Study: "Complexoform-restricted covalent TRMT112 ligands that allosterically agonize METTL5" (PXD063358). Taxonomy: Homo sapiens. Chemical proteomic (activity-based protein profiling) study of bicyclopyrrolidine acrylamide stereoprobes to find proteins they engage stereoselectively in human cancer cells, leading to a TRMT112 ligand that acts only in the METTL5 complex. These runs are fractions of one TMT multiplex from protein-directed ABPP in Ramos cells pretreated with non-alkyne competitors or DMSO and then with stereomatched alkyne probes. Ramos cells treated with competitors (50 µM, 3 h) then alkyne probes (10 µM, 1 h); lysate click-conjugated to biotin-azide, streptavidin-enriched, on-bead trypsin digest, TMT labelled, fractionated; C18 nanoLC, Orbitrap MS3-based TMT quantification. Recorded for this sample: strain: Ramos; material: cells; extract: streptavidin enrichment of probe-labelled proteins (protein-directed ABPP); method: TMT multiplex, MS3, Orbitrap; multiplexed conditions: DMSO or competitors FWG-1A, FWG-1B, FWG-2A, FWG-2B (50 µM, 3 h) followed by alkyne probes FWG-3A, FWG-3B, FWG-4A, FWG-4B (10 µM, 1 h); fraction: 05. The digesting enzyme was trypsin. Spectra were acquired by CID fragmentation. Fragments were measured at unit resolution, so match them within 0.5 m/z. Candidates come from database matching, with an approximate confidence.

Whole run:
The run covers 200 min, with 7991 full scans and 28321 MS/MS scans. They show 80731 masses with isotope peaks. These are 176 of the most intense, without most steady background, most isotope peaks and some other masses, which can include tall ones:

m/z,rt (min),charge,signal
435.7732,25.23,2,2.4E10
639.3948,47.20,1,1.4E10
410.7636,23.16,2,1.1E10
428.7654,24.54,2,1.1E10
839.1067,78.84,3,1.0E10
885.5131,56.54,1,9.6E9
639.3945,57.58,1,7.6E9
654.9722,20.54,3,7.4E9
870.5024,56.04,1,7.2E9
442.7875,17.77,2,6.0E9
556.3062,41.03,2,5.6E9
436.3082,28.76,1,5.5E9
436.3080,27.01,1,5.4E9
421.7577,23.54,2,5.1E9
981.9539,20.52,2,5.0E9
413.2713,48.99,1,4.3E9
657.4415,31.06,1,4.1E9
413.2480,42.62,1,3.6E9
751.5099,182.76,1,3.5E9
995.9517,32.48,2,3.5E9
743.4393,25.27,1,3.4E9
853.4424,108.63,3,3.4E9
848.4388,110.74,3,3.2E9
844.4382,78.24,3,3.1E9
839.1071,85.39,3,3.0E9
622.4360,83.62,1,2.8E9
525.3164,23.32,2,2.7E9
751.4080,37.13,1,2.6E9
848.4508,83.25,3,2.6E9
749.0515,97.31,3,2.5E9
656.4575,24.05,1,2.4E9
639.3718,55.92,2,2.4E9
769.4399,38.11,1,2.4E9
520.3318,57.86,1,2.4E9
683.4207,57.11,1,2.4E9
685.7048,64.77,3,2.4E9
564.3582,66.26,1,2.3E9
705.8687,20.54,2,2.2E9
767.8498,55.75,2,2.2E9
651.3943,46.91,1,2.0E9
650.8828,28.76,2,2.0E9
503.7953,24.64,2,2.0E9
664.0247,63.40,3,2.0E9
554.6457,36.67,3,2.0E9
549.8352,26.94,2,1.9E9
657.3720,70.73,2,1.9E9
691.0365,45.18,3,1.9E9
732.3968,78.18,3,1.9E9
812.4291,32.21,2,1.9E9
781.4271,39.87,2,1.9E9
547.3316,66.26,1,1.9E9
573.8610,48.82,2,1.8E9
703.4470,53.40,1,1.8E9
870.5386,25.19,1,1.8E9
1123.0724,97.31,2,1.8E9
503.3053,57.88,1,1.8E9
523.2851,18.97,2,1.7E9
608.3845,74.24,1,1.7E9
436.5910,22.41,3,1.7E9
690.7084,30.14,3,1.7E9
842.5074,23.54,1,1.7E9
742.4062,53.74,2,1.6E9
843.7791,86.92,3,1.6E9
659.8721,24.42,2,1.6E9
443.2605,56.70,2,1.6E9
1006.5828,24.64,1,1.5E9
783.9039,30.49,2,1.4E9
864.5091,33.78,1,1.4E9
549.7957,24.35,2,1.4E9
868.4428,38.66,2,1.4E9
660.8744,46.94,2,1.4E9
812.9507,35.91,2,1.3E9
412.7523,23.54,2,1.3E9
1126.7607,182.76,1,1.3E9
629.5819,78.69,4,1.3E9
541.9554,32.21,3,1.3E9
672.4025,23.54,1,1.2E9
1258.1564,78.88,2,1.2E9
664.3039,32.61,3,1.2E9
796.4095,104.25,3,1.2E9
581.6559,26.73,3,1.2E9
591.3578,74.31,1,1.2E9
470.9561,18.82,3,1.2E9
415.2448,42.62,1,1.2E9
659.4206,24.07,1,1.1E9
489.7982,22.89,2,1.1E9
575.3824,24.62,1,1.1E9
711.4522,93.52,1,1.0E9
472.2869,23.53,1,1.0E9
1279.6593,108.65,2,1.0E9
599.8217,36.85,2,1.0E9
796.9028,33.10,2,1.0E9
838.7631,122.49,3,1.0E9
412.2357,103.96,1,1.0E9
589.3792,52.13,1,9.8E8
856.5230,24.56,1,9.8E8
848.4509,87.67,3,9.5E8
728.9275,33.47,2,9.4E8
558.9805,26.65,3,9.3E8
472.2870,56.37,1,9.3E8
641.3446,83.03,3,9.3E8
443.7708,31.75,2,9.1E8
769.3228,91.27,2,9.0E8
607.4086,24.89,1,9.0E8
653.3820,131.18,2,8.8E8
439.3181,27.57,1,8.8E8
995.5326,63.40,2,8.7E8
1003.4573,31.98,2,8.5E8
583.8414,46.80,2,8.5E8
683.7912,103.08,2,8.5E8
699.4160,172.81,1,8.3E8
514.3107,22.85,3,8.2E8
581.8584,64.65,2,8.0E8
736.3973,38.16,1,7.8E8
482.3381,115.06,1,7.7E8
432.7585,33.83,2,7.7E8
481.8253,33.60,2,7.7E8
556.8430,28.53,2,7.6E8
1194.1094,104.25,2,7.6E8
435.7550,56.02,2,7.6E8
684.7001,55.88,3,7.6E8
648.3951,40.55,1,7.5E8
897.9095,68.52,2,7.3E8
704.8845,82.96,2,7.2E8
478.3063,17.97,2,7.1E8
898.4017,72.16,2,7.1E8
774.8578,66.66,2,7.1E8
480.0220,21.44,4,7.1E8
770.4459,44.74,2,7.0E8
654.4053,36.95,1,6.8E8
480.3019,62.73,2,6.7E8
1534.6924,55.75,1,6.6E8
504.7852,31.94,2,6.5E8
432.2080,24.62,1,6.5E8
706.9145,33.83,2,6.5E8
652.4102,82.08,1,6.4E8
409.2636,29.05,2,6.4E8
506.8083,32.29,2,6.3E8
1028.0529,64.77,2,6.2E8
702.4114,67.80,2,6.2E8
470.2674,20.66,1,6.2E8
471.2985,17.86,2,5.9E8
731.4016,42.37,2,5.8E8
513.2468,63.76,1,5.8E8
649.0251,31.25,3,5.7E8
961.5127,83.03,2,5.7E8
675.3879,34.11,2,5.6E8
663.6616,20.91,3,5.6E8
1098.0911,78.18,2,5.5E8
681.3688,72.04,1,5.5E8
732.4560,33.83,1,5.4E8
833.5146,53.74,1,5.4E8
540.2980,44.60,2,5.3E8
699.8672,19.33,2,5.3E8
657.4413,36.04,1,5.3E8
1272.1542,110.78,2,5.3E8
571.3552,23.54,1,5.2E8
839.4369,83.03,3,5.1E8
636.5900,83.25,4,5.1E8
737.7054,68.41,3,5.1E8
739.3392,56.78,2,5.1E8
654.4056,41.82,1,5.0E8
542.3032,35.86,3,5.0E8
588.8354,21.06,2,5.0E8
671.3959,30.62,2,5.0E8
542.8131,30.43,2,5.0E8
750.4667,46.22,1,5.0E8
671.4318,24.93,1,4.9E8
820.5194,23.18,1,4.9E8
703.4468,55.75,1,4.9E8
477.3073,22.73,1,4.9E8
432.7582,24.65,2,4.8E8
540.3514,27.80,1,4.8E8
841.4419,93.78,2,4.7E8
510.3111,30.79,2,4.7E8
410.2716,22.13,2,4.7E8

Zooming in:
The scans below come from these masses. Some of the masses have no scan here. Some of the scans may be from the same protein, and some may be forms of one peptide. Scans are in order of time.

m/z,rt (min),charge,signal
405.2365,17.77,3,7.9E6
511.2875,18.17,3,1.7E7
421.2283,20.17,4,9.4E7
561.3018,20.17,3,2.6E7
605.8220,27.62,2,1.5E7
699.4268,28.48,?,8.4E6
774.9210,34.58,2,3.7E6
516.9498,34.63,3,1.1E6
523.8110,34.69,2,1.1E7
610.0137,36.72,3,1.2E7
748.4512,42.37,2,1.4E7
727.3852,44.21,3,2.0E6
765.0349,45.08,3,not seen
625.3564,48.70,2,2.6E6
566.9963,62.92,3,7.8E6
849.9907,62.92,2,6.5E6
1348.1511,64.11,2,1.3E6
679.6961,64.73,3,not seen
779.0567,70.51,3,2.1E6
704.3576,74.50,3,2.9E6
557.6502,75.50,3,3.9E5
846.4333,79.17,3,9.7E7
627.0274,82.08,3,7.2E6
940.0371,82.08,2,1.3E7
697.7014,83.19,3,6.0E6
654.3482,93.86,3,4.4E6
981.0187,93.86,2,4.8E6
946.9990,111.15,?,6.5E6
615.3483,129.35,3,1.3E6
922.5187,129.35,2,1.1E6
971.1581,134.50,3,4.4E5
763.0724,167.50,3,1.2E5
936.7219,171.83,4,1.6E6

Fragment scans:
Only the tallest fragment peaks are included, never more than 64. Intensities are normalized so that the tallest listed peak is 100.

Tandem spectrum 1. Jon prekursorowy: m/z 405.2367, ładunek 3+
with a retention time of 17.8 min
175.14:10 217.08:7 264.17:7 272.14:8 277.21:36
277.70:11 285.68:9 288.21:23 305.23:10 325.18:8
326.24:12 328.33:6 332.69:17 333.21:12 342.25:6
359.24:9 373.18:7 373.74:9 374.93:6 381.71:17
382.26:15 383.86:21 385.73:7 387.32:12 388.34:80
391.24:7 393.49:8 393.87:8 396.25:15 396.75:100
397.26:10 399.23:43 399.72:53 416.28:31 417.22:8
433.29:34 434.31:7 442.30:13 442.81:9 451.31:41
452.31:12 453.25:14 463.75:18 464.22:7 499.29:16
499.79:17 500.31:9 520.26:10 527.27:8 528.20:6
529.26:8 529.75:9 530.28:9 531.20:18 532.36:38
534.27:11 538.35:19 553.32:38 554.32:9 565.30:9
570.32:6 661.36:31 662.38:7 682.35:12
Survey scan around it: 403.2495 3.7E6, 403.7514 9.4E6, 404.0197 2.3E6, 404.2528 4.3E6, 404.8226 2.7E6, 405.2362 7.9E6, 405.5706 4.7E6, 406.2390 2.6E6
Likeliest peptide: (tmtpro)-AGVEHQLR, probability 99%
Source protein: Aurora kinase A (AURKA, O14965)
Assignments:
mz,ion
399.72,b5++
532.36,b3+
553.32,y4+
277.21,y4++
433.29,b2+
661.36,b4+
416.28,y3+
288.21,y2+
463.75,b6++
682.35,y5+
175.14,y1+
520.26,b7++
554.32,y4+ iso1
417.22,y3+ iso1
662.38,b4+ iso1
434.31,b2+ iso1

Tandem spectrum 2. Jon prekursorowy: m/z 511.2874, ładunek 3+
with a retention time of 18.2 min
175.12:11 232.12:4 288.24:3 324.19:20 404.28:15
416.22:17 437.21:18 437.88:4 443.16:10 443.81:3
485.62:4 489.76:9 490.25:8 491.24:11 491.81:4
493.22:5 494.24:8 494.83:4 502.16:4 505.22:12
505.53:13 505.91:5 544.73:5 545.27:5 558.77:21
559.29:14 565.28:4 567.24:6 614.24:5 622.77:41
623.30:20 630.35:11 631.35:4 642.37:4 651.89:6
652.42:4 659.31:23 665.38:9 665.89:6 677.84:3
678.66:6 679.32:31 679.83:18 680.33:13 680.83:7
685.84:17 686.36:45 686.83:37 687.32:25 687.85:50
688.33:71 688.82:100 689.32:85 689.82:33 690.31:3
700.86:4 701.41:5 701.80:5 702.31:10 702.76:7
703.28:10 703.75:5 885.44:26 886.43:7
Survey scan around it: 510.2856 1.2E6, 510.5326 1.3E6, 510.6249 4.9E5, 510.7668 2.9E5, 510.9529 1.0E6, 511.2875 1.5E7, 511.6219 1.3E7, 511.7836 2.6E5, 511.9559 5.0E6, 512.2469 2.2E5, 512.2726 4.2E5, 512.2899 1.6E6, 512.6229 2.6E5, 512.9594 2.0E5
Likeliest peptide: (tmtpro)-VSRPENEQLR, probability 99%
Source protein: Protein LSM14 homolog A (LSM14A, Q8ND56)
Assignments:
mz,ion
622.77,b8++
679.32,b9++
885.44,y7+
659.31,y5+
558.77,b7++
324.19,b3++
437.21,b5++
416.22,y3+
404.28,b1+
505.53,precursor-H2O+++
175.12,y1+
491.24,b2+
630.35,b3-NH3+
443.16,y7++
494.24,b6++
886.43,y7+ iso1
545.27,y4+
631.35,b3-NH3+ iso1
288.24,y2+

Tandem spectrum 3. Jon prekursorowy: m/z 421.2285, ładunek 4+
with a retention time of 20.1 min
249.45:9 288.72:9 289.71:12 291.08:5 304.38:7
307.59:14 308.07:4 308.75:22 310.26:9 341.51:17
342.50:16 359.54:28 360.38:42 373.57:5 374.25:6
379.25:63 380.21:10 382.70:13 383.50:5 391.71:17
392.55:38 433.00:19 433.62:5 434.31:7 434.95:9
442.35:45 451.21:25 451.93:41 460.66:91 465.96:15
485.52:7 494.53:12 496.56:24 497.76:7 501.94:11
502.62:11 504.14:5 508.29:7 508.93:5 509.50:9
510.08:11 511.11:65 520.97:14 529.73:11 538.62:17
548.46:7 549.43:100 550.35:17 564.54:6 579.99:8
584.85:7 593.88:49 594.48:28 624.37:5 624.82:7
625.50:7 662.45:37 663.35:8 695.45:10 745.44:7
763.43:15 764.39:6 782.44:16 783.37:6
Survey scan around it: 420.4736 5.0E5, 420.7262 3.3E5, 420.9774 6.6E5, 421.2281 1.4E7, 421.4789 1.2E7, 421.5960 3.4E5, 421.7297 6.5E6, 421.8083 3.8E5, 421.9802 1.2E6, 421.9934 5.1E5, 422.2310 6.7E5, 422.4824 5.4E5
Likeliest peptide: (tmtpro)-EDITHSAQHALR, probability 99%
Source protein: Spermatid perinuclear RNA-binding protein (STRBP, Q96SI9)
Assignments:
mz,ion
549.43,b2+
460.66,y8++
511.11,y9++
593.88,b8++
442.35,b9+++
662.45,b3+ or b9++
359.54,y3+
496.56,y4+
391.71,y7++
550.35,b2+ iso1
782.44,y7+
763.43,b4+
307.59,y8+++
520.97,b7-H2O++
494.53,b6++
529.73,b7++
695.45,y6+
434.31,b1+
497.76,y4+ iso1
783.37,y7+ iso1
764.39,b4+ iso1
624.37,y5+

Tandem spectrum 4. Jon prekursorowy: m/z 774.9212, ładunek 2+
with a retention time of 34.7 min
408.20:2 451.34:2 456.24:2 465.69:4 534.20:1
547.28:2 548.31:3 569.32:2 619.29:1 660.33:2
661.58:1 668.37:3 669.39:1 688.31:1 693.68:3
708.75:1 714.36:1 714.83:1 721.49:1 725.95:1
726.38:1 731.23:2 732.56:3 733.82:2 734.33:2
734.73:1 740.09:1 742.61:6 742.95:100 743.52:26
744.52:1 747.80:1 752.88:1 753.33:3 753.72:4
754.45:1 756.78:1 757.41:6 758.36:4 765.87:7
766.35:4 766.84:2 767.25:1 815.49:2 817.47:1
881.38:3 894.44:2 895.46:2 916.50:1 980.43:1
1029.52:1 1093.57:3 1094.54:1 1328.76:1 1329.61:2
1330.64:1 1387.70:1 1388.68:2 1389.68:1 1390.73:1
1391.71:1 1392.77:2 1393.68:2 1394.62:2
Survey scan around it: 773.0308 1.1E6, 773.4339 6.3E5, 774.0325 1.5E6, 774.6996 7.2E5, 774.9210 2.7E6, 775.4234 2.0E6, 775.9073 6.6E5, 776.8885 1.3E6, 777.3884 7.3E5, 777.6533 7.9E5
Likeliest peptide: (tmtpro)-TQM(ox)AEVLPSPR, probability 90%
Source protein: DNA topoisomerase 2-alpha (TOP2A, P11388)
Assignments:
mz,ion
765.87,precursor-H2O++
881.38,b5+
668.37,y6+
1093.57,b7+
734.33,b4-H2O+
669.39,y6+ iso1
1094.54,b7+ iso1

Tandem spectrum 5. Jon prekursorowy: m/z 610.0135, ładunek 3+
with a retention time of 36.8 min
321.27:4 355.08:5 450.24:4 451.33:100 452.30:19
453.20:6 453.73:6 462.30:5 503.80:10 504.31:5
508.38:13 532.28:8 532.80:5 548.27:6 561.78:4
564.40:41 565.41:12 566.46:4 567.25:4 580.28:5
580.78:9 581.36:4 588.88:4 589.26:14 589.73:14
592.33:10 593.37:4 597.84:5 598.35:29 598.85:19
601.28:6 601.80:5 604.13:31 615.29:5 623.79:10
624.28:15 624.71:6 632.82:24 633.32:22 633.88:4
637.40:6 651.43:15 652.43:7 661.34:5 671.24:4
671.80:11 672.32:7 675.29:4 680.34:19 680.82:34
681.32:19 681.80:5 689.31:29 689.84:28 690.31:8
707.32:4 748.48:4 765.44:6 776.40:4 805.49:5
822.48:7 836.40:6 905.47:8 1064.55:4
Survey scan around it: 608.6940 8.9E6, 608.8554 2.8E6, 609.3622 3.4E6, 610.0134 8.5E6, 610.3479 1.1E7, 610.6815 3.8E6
Likeliest peptide: DK(tmtpro)LDETGNSLK(tmtpro), probability 98%
Source protein: DNA topoisomerase 2-alpha (TOP2A, P11388)
Assignments:
mz,ion
451.33,y1+
564.40,y2+
604.13,precursor-H2O+++
689.31,b10++
632.82,b9++
680.34,b10-H2O++
452.30,y1+ iso1
651.43,y3+
589.26,b8++
565.41,y2+ iso1
623.79,b9-H2O++
503.80,b6++
580.78,b8-NH3++ or b8-H2O++
532.28,b7++
905.47,b5+
652.43,y3+ iso1
822.48,y5+
765.44,y4+
548.27,b2+
661.34,b3+
462.30,y6++
776.40,b4+

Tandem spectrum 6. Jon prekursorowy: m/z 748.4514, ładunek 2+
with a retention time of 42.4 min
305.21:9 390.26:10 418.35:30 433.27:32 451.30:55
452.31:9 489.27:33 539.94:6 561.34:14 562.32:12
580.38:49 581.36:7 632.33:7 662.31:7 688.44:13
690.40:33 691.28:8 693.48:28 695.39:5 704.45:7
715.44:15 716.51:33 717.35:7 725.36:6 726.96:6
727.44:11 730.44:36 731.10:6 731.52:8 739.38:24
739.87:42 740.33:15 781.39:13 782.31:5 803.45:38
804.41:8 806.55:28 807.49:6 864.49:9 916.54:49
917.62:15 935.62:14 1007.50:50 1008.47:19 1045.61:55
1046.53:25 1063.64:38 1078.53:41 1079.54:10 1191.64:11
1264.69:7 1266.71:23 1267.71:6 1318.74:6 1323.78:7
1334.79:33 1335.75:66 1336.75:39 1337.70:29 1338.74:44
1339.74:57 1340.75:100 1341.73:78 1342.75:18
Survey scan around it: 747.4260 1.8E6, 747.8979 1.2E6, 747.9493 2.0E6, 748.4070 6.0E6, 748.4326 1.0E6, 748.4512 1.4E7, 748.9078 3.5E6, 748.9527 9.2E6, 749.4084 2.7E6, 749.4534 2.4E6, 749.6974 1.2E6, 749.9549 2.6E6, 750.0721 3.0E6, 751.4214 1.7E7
Likeliest peptide: (tmtpro)-QQELIEK(tmtpro), probability 35% / (tmtpro)-QQEILEK(tmtpro), probability 30% / (tmtpro)-QQELLEK(tmtpro), probability 30%
The sequence fits with Ile and with Leu.
Source protein: PSME3-interacting protein (PSME3IP1, Q9GZU8) (or a close relative)
Assignments under the best match:
mz,ion
1045.61,b6+
451.30,y1+
580.38,y2+
916.54,b5+
803.45,b4+
1063.64,y6+
690.40,b3+
433.27,b1+
693.48,y3+
806.55,y4+
1046.53,b6+ iso1
739.38,precursor-H2O++
935.62,y5+
561.34,b2+
452.31,y1+ iso1
804.41,b4+ iso1
691.28,b3+ iso1
662.31,a3+
581.36,y2+ iso1
807.49,y4+ iso1

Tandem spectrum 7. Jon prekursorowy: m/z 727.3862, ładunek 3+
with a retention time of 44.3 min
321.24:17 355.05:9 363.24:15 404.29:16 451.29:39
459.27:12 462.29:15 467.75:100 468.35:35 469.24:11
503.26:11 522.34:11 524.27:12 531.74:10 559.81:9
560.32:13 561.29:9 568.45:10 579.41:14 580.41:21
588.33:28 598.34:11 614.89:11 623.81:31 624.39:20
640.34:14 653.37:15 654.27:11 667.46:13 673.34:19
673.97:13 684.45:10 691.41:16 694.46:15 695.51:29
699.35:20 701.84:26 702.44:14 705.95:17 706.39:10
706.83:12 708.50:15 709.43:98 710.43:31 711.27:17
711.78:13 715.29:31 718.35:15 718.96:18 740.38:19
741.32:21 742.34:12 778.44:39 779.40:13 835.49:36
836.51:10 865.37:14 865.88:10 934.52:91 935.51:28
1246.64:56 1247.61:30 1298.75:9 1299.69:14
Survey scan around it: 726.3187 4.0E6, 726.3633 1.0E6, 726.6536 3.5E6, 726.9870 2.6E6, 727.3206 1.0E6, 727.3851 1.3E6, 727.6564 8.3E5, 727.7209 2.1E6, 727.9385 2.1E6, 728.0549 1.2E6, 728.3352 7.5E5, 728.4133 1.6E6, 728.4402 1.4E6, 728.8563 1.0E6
Likeliest peptide: (tmtpro)-VGPGYGPGEGAPEQEK(tmtpro), probability 99%
Source protein: Nuclear factor of activated T-cells, cytoplasmic 4 (NFATC4, Q14934)
Assignments:
mz,ion
467.75,y5++
934.52,y5+
1246.64,b11+
778.44,b5+
451.29,y1+
835.49,b6+
623.81,b11++
1247.61,b11+ iso1
588.33,b10++
935.51,y5+ iso1
701.84,y11++
580.41,y2+
673.34,y10++
691.41,y3-NH3+
404.29,b1+
708.50,y3+
865.37,b15++
579.41,b10-H2O++
779.40,b5+ iso1
614.89,b11-H2O++
503.26,y6++
836.51,b6+ iso1
559.81,b9++

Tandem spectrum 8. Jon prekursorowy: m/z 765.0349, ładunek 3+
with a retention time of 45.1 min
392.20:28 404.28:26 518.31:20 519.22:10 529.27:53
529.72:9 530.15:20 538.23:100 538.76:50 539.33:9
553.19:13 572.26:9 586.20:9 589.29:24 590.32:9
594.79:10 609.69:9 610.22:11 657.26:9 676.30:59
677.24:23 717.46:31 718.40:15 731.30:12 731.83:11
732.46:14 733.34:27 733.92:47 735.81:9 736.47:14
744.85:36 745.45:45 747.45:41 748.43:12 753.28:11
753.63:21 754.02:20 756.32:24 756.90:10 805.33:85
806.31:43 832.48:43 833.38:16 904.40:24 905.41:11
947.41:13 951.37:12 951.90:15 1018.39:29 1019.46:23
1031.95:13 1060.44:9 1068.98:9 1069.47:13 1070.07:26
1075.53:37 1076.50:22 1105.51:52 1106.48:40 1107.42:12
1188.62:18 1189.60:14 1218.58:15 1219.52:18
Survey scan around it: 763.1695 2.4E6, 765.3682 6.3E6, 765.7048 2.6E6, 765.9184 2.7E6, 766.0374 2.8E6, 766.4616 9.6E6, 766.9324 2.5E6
Likeliest peptide: (tmtpro)-VNAQDNELSNVEFHC(cam)GR, probability 99%
Source protein: tRNA (uracil-5-)-methyltransferase homolog A (TRMT2A, Q8IZ69)
Assignments:
mz,ion
805.33,y6+
676.30,y5+
529.27,y4+
1105.51,y9+
806.31,y6+ iso1
832.48,b5+
1106.48,y9+ iso1
1075.53,b7+
744.85,b11++
717.46,b4+
1018.39,y8+
392.20,y3+
404.28,b1+
904.40,y7+
589.29,b3+
677.24,y5+ iso1
1019.46,y8+ iso1
1076.50,b7+ iso1
518.31,b2+
1188.62,b8+
833.38,b5+ iso1
718.40,b4+ iso1
1218.58,y10+
1189.60,b8+ iso1
553.19,y9++
1031.95,b15++
951.37,b14++
731.30,y12++
905.41,y7+ iso1
594.79,b8++
590.32,b3+ iso1
609.69,y10++

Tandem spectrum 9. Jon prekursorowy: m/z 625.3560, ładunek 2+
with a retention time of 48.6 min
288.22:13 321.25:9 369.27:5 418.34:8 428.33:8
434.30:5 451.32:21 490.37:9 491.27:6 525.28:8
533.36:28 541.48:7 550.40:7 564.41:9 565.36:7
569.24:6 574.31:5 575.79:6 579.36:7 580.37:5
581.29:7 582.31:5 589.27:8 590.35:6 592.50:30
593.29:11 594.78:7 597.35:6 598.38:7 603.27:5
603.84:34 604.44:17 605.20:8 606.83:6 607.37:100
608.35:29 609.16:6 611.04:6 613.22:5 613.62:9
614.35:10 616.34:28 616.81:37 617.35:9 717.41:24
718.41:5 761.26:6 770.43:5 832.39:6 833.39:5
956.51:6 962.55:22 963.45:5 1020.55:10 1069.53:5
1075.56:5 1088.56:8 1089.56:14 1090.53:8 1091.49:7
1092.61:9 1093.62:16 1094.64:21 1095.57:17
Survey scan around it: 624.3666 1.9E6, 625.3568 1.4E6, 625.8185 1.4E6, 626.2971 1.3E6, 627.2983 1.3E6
Likeliest peptide: (tmtpro)-LDVSNELR, probability 95%
Source protein: Retinoblastoma-like protein 1 (RBL1, P28749)
Assignments:
mz,ion
616.81,precursor-H2O++
533.36,b2+
717.41,y6+
962.55,b6+
604.44,a3+
288.22,y2+
614.35,b3-H2O+
418.34,b1+
832.39,y7+
1075.56,b7+
963.45,b6+ iso1
718.41,y6+ iso1

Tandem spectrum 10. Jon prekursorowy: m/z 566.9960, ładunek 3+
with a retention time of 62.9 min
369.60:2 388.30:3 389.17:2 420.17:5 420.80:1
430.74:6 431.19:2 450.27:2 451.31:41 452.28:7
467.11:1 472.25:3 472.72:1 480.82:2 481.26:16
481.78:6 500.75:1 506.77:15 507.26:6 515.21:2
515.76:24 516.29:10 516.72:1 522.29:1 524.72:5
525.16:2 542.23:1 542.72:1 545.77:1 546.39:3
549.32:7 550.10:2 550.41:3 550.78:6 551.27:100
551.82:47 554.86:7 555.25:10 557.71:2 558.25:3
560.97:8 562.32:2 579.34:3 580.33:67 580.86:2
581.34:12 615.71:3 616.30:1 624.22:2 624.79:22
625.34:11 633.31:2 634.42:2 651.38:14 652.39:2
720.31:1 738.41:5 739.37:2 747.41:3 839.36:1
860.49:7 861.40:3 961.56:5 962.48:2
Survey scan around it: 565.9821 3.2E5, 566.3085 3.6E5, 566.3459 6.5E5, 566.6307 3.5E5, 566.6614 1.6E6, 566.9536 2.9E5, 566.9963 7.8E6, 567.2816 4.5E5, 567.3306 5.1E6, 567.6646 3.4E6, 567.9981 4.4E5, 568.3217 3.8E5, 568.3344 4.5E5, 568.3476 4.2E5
Likeliest peptide: (tmtpro)-EAELLTSAEK(tmtpro), probability 99%
Source protein: Mitotic checkpoint serine/threonine-protein kinase BUB1 beta (BUB1B, O60566)
Assignments:
mz,ion
551.27,b8-H2O++
580.33,y2+
451.31,y1+
515.76,b7-H2O++
481.26,b6++
651.38,y3+
860.49,b5+
452.28,y1+ iso1
430.74,b5++
961.56,b6+
420.17,y5++
738.41,y4+
747.41,b4+
472.25,b6-H2O++
861.40,b5+ iso1
652.39,y3+ iso1
562.32,y2-H2O+
962.48,b6+ iso1
739.37,y4+ iso1

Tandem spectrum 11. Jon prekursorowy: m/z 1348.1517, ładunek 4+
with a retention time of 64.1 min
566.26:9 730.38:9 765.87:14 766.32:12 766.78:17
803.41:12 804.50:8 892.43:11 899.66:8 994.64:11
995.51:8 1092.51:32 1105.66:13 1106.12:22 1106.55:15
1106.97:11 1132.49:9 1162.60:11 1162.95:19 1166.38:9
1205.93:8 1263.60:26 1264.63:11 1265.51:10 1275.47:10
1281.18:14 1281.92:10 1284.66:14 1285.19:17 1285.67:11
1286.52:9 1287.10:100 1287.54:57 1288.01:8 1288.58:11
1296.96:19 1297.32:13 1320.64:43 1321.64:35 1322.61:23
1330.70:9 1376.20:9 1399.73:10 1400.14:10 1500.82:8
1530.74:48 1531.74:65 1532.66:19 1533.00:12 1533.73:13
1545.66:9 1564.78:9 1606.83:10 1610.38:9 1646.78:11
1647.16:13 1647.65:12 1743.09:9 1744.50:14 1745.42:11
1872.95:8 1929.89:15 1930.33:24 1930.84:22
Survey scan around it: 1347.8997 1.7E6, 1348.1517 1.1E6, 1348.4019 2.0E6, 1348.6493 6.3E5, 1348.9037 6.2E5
Likeliest peptide: (tmtpro)-QEK(tmtpro)PVN(deam)GEDK(tmtpro)GDSGVDTQNSEGNADEEDPLGPNC(cam)YYDK(tmtpro) picked at isotope +1, probability 55% / (tmtpro)-QEK(tmtpro)PVNGEDK(tmtpro)GDSGVDTQNSEGNADEEDPLGPNC(cam)YYDK(tmtpro) picked at isotope +2, probability 25%
The 1 Da shift has two readings: isotope or deamidation.
Source protein: Protein LSM14 homolog A (LSM14A, Q8ND56), if the peptide is right
Assignments under the best match:
mz,ion
1287.10,b28+++ or y20-H2O++
1530.74,y10+
1320.64,y8+
1321.64,y8+ iso1
1263.60,y7+
1930.33,b28++
1106.12,b12++
1285.19,b16++
765.87,y10++
1647.65,y27++
892.43,y4+
994.64,b3+
1264.63,y7+ iso1
1399.73,b18++
1606.83,b9+
1564.78,b21++
1376.20,b31+++
566.26,y2+
1166.38,y6+
995.51,b3+ iso1
1205.93,b26+++

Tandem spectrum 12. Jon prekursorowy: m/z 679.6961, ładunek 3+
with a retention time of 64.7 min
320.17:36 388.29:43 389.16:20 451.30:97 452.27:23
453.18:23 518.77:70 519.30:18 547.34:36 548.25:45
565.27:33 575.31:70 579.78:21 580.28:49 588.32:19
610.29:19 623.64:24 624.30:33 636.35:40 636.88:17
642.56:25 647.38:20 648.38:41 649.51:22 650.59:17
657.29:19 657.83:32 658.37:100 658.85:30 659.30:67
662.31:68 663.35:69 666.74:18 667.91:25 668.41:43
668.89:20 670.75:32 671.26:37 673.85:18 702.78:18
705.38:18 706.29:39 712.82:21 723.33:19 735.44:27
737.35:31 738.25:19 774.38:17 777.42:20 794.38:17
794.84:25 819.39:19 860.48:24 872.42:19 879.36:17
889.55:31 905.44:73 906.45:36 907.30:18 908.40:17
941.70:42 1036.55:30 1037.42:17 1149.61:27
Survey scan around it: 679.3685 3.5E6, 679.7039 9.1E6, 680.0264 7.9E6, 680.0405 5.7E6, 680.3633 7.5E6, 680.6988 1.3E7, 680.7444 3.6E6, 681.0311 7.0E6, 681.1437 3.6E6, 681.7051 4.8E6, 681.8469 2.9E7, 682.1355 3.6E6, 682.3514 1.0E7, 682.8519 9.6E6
Likeliest peptide: no peptide assigned

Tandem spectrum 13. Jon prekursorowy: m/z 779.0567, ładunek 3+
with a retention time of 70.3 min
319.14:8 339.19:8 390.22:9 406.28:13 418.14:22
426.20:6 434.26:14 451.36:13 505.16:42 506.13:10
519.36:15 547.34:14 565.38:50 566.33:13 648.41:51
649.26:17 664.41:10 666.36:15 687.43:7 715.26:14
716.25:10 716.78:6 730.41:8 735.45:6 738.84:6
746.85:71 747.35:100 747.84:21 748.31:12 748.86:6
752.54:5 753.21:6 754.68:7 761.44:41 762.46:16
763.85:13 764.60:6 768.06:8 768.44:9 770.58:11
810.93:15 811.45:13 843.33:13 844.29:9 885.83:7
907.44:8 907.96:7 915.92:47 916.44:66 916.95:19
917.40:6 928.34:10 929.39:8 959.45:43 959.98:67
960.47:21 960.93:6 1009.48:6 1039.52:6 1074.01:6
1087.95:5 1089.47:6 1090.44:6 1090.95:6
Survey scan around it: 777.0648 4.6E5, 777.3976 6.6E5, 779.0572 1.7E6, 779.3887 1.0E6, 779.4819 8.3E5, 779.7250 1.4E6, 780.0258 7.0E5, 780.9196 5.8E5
Likeliest peptide: (ac)-M(ox)EVSPLQPVNENM(ox)QVNK(tmtpro), probability 95%
Source protein: DNA topoisomerase 2-alpha (TOP2A, P11388)
Assignments:
mz,ion
747.35,y10++
959.98,y14++
916.44,y13++
565.38,y2+
505.16,b4+
418.14,b3+
810.93,y11++
715.26,b6+
434.26,y1-NH3+
547.34,y2-H2O+
451.36,y1+
566.33,y2+ iso1
843.33,b7+
506.13,b4+ iso1
664.41,y3+
390.22,a3+
844.29,b7+ iso1
319.14,b2+
885.83,b15++
1039.52,b9+

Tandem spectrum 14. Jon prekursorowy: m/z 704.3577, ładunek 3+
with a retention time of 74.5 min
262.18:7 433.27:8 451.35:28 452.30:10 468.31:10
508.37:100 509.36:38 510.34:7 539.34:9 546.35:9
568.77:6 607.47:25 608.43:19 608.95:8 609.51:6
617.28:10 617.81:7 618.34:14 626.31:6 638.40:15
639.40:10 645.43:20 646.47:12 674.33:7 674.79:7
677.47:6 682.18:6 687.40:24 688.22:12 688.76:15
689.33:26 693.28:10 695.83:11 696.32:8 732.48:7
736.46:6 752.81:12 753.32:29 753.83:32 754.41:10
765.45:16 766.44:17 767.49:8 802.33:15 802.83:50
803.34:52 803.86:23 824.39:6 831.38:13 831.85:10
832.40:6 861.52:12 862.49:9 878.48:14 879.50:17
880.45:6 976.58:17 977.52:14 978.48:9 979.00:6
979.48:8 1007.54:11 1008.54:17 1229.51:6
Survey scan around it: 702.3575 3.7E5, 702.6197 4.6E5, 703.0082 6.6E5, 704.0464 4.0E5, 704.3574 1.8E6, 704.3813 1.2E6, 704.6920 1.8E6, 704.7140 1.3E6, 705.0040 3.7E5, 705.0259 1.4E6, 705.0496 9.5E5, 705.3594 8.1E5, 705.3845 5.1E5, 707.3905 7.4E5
Likeliest peptide: (tmtpro)-YAVGEEC(cam)DFEVGK(tmtpro), probability 99%
Source protein: Tyrosine-protein kinase BAZ1B (BAZ1B, Q9UIG0)
Assignments:
mz,ion
508.37,y2+
802.83,b11++
509.36,y2+ iso1
753.32,b10++
451.35,y1+
607.47,y3+
638.40,b3+
688.76,b9++
831.38,b12++
468.31,b1+
452.30,y1+ iso1
539.34,b2+
736.46,y4+
824.39,b5+
677.47,b4-H2O+

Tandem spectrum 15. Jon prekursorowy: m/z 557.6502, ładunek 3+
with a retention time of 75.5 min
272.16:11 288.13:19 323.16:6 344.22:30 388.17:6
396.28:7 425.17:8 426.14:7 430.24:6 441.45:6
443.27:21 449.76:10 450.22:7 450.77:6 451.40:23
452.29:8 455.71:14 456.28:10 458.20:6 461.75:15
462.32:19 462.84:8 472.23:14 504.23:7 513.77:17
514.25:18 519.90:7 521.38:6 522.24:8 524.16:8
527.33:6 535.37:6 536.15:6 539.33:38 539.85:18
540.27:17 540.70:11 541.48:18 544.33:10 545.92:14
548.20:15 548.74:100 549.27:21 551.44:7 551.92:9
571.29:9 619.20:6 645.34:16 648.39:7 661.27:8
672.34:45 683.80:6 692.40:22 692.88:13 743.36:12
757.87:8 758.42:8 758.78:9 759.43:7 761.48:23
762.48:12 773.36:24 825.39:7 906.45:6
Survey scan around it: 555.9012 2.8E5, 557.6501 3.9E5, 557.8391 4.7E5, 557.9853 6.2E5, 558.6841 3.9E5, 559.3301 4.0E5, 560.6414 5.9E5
Likeliest peptide: (tmtpro)-ETLLHQVEELR, probability 99%
Source protein: Centrosomal protein of 128 kDa (CEP128, Q6ZU80)
Assignments:
mz,ion
773.36,y6+
761.48,b4+
692.40,b9++
288.13,y2+
514.25,b6++
645.34,y5+
455.71,y7++
762.48,b4+ iso1
449.76,b5++
551.92,precursor-H2O+++
648.39,b3+
535.37,b2+
323.16,y5++

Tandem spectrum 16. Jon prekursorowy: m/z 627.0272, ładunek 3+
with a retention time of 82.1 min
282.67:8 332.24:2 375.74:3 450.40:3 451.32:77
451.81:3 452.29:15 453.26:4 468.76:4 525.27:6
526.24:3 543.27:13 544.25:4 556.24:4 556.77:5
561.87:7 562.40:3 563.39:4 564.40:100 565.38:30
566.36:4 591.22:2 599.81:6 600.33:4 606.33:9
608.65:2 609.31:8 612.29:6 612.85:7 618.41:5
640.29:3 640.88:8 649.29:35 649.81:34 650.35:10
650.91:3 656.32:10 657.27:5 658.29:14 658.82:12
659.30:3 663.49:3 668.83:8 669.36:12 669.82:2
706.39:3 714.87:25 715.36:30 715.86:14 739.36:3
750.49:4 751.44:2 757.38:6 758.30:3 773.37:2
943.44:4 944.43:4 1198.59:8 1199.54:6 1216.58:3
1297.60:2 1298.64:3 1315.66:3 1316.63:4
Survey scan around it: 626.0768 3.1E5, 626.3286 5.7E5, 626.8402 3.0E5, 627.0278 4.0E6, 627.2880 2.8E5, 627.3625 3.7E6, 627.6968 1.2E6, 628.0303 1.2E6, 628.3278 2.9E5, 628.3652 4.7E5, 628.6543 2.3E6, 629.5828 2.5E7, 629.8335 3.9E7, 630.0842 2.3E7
Likeliest peptide: VDQSILTGESVSVIK(tmtpro), probability 99%
Source protein: Sarcoplasmic/endoplasmic reticulum calcium ATPase 2 (ATP2A2, P16615) (or a close relative)
Assignments:
mz,ion
564.40,y2+
451.32,y1+
649.29,b13-H2O++
715.36,b14++
658.29,b13++
543.27,b5+
669.36,y10++
656.32,b6+
609.31,b12++
1198.59,b12-H2O+
282.67,y2++
561.87,y8++
612.29,y9++
757.38,b7+
599.81,b12-H2O++
525.27,b5-H2O+
657.27,b6+ iso1
556.24,b11-H2O++
943.44,b9+
750.49,y4+
544.25,b5+ iso1
468.76,y6++
1298.64,b13-NH3+
663.49,y3+
1315.66,b13+
739.36,b7-H2O+
1216.58,b12+
375.74,y4++
758.30,b7+ iso1
332.24,y3++
751.44,y4+ iso1

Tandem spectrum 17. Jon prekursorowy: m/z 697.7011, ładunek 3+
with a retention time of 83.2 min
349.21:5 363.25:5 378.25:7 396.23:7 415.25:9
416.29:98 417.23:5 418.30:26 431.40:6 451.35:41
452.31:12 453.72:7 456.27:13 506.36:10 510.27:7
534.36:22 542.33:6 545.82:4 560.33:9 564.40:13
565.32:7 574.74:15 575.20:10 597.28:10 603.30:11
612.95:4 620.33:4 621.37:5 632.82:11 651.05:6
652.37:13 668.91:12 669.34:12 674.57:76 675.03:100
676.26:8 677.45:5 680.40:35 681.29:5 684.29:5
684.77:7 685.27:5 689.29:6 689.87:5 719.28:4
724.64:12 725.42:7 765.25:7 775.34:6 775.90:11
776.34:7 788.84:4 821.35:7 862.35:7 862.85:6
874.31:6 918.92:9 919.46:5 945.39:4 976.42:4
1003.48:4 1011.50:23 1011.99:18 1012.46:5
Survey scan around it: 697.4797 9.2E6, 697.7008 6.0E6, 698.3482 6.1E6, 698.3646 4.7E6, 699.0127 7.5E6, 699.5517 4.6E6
Likeliest peptide: (tmtpro)-EIELGNEDYC(cam)IK(tmtpro), probability 90%
Source protein: Mitotic checkpoint serine/threonine-protein kinase BUB1 beta (BUB1B, O60566)
Assignments:
mz,ion
451.35,y1+
564.40,y2+
452.31,y1+ iso1
724.64,y3+
603.30,b8++
565.32,y2+ iso1

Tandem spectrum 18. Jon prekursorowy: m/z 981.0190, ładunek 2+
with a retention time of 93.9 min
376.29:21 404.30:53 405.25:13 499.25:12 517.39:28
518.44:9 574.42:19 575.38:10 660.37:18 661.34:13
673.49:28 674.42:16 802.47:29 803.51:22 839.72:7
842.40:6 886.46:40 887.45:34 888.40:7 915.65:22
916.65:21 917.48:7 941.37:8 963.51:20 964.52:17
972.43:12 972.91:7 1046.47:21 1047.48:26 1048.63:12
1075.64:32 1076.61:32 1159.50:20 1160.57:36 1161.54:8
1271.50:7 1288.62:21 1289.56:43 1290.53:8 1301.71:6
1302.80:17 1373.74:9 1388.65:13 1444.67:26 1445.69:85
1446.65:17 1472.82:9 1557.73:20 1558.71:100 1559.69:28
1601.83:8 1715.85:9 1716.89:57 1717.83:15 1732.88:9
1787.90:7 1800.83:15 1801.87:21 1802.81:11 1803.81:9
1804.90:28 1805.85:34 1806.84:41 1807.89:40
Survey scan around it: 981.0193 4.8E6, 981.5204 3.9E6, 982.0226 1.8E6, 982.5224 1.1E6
Likeliest peptide: (tmtpro)-VIGVELC(cam)PEAVEDAR, probability 99%
Source protein: tRNA (uracil-5-)-methyltransferase homolog A (TRMT2A, Q8IZ69)
Assignments:
mz,ion
404.30,b1+
886.46,y8+
1075.64,b7+
802.47,b5+
673.49,b4+
517.39,b2+
1444.67,y13+
915.65,b6+
1288.62,y11+
1046.47,y9+
376.29,a1+
1557.73,y14+
1159.50,y10+
574.42,b3+
660.37,y6+
674.42,b4+ iso1
405.25,b1+ iso1
499.25,b2-H2O+
1715.85,b13+
518.44,b2+ iso1
1271.50,y11-NH3+
1301.71,b9+

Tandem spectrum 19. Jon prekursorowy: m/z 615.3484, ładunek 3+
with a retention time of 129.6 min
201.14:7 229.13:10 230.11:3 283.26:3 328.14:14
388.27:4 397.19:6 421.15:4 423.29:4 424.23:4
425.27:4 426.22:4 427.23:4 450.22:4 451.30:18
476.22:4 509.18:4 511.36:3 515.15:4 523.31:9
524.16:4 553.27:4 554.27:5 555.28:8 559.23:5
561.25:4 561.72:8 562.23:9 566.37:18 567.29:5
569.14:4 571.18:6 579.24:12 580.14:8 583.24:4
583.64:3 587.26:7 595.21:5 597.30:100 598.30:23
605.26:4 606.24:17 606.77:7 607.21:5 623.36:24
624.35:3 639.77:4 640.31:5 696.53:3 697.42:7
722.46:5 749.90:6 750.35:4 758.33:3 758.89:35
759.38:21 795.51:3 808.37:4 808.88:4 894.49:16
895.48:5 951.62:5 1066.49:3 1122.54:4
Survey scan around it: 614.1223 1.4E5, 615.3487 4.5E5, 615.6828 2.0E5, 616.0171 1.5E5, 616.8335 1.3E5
Likeliest peptide: DIVPGDIVEIAVGDK(tmtpro), probability 99%
Source protein: Sarcoplasmic/endoplasmic reticulum calcium ATPase 2 (ATP2A2, P16615)
Assignments:
mz,ion
597.30,b6+
758.89,y12++
623.36,y3+
598.30,b6+ iso1
566.37,y2+
451.30,y1+
606.24,y3-NH3+
328.14,b3+
579.24,b6-H2O+
229.13,b2+
562.23,b11++
697.42,b14++
201.14,a2+
567.29,y2+ iso1
722.46,y4+
425.27,b4+
1122.54,b11+

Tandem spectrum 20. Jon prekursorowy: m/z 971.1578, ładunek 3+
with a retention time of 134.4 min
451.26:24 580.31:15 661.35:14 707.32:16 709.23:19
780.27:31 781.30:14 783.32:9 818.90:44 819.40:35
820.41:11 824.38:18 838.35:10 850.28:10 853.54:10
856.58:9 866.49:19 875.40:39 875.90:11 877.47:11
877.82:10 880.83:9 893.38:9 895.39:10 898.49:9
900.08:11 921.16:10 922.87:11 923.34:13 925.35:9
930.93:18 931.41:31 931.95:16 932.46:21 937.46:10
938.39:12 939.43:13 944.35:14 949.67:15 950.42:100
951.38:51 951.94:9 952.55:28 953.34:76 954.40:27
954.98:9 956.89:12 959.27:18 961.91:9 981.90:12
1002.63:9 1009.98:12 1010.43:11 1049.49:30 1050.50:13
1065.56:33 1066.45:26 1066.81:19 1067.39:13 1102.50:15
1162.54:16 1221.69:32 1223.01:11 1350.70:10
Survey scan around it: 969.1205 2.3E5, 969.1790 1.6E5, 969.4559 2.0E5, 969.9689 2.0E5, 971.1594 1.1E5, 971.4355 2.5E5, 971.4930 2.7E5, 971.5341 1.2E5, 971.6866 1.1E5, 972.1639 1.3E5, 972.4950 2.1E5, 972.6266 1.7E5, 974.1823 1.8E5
Likeliest peptide: (tmtpro)-GEAVYQIGVEDNGLLVGLAEEEM(ox)R, probability 99%
Source protein: GTP-binding protein 2 (GTPBP2, Q9BX10)
Assignments:
mz,ion
950.42,y8+
951.38,y8+ iso1
818.90,b13++
875.40,b14++
1065.56,b7+
1221.69,b9+
780.27,y6+
1049.49,y9+
1066.45,b7+ iso1
451.26,y3+
709.23,y5+
866.49,b14-H2O++
824.38,b5+
1162.54,y10+
580.31,y4+
661.35,b4+
781.30,y6+ iso1
1050.50,y9+ iso1
1009.98,b17++
895.39,y16++
1350.70,b10+
893.38,y7+

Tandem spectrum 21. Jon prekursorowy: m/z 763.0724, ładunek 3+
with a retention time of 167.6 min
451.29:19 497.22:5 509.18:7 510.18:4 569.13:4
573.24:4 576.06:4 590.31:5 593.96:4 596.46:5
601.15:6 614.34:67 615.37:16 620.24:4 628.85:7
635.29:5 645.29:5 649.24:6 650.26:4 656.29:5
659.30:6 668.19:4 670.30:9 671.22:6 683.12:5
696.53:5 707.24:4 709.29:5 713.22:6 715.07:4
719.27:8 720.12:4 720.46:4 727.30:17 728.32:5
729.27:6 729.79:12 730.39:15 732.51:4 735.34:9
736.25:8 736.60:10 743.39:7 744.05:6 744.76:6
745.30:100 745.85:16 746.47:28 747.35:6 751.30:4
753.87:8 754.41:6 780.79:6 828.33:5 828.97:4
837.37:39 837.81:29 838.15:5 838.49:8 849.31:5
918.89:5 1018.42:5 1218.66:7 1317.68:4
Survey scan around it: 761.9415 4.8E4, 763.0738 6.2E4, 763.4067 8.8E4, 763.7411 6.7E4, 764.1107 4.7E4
Likeliest peptide: M(ox)TDLLEEGITVVENIYK(tmtpro), probability 99%
Source protein: Syntaxin-binding protein 3 (STXBP3, O00186)
Assignments:
mz,ion
614.34,y2+
837.37,b15++
451.29,y1+
727.30,y3+
615.37,y2+ iso1
719.27,b6+
1218.66,b11+
659.30,b12++
780.79,b14++
1018.42,b9+
590.31,b5+
728.32,y3+ iso1
918.89,b16++
1317.68,b12+
720.12,b6+ iso1

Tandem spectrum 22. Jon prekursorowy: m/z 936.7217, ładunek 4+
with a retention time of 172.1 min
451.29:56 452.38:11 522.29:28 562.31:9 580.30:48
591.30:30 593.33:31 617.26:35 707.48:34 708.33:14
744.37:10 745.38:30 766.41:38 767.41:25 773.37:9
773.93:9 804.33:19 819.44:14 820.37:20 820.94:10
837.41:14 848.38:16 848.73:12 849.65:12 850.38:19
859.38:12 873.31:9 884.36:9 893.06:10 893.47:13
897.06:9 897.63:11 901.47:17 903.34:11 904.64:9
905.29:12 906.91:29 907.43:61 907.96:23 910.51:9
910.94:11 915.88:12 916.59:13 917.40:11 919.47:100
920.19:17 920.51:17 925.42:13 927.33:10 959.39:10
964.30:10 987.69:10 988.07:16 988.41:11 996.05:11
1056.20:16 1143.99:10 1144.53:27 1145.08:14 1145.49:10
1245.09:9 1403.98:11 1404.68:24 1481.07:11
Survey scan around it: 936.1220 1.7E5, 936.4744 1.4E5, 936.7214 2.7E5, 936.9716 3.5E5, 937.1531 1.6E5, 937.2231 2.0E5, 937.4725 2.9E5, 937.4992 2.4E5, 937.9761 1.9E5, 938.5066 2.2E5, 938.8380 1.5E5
Likeliest peptide: (tmtpro)-AVTNEPEEEELATLSEEEIAM(ox)AVTAWEK(tmtpro), probability 90%
Source protein: Methionine--tRNA ligase, cytoplasmic (MARS1, P56192)
Assignments:
mz,ion
451.29,y1+
580.30,y2+
766.41,y3+
1404.68,a10+
820.37,y4-NH3+
837.41,y4+
819.44,b5+
915.88,b14++
849.65,y12++
1403.98,b23++
452.38,y1+ iso1
959.39,b15++
1245.09,b20++
562.31,y2-H2O+

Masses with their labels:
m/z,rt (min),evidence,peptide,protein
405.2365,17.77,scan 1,(tmtpro)-AGVEHQLR,AURKA
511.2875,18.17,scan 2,(tmtpro)-VSRPENEQLR,LSM14A
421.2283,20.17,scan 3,(tmtpro)-EDITHSAQHALR,STRBP
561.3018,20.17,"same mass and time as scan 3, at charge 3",(tmtpro)-EDITHSAQHALR,STRBP
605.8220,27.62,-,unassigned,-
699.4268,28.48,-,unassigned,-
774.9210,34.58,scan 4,(tmtpro)-TQM(ox)AEVLPSPR,TOP2A
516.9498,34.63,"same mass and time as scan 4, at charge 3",(tmtpro)-TQM(ox)AEVLPSPR,TOP2A
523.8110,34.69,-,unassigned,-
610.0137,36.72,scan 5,DK(tmtpro)LDETGNSLK(tmtpro),TOP2A
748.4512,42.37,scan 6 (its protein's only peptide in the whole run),(tmtpro)-QQELIEK(tmtpro) (I or L uncertain),PSME3IP1 (or a close relative) (rests on one peptide)
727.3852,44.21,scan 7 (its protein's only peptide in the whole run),(tmtpro)-VGPGYGPGEGAPEQEK(tmtpro),NFATC4 (rests on one peptide)
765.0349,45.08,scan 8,(tmtpro)-VNAQDNELSNVEFHC(cam)GR,TRMT2A
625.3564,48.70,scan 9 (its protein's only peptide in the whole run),(tmtpro)-LDVSNELR,RBL1 (rests on one peptide)
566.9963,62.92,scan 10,(tmtpro)-EAELLTSAEK(tmtpro),BUB1B
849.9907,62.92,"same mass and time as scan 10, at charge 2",(tmtpro)-EAELLTSAEK(tmtpro),BUB1B
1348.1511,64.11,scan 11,(tmtpro)-QEK(tmtpro)PVN(deam)GEDK(tmtpro)GDSGVDTQNSEGNADEEDPLGPNC(cam)YYDK(tmtpro) picked at isotope +1 (uncertain),"LSM14A, if the peptide is right"
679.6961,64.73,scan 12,unassigned,-
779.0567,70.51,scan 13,(ac)-M(ox)EVSPLQPVNENM(ox)QVNK(tmtpro),TOP2A
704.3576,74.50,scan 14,(tmtpro)-YAVGEEC(cam)DFEVGK(tmtpro),BAZ1B
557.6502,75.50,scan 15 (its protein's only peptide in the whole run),(tmtpro)-ETLLHQVEELR,CEP128 (rests on one peptide)
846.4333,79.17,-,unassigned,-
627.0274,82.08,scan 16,VDQSILTGESVSVIK(tmtpro),ATP2A2 (or a close relative)
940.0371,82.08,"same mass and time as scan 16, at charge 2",VDQSILTGESVSVIK(tmtpro),ATP2A2 (or a close relative)
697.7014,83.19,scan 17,(tmtpro)-EIELGNEDYC(cam)IK(tmtpro),BUB1B
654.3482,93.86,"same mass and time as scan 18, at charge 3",(tmtpro)-VIGVELC(cam)PEAVEDAR,TRMT2A
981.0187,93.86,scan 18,(tmtpro)-VIGVELC(cam)PEAVEDAR,TRMT2A
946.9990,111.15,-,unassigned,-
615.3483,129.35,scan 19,DIVPGDIVEIAVGDK(tmtpro),ATP2A2
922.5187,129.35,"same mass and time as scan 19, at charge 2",DIVPGDIVEIAVGDK(tmtpro),ATP2A2
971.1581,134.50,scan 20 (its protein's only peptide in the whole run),(tmtpro)-GEAVYQIGVEDNGLLVGLAEEEM(ox)R,GTPBP2 (rests on one peptide)
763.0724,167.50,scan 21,M(ox)TDLLEEGITVVENIYK(tmtpro),STXBP3
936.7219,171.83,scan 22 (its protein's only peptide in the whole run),(tmtpro)-AVTNEPEEEELATLSEEEIAM(ox)AVTAWEK(tmtpro),MARS1 (rests on one peptide)

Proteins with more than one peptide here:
- Scans 4, 5 and 13: 3 peptides of DNA topoisomerase 2-alpha (TOP2A, P11388). These scans cover residues 1-17, 277-287 and 1205-1215 of its 1531 residues.
- Scans 8 and 18: 2 peptides of tRNA (uracil-5-)-methyltransferase homolog A (TRMT2A, Q8IZ69). These scans cover residues 457-488 of its 625 residues.
- Scans 10 and 17: 2 peptides of Mitotic checkpoint serine/threonine-protein kinase BUB1 beta (BUB1B, O60566). These scans cover residues 429-438 and 758-769 of its 1050 residues.
- Scans 16 and 19: 2 peptides of Sarcoplasmic/endoplasmic reticulum calcium ATPase 2 (ATP2A2, P16615). These scans cover residues 144-158 and 175-189 of its 1042 residues. 1 of the peptides could also come from a close relative.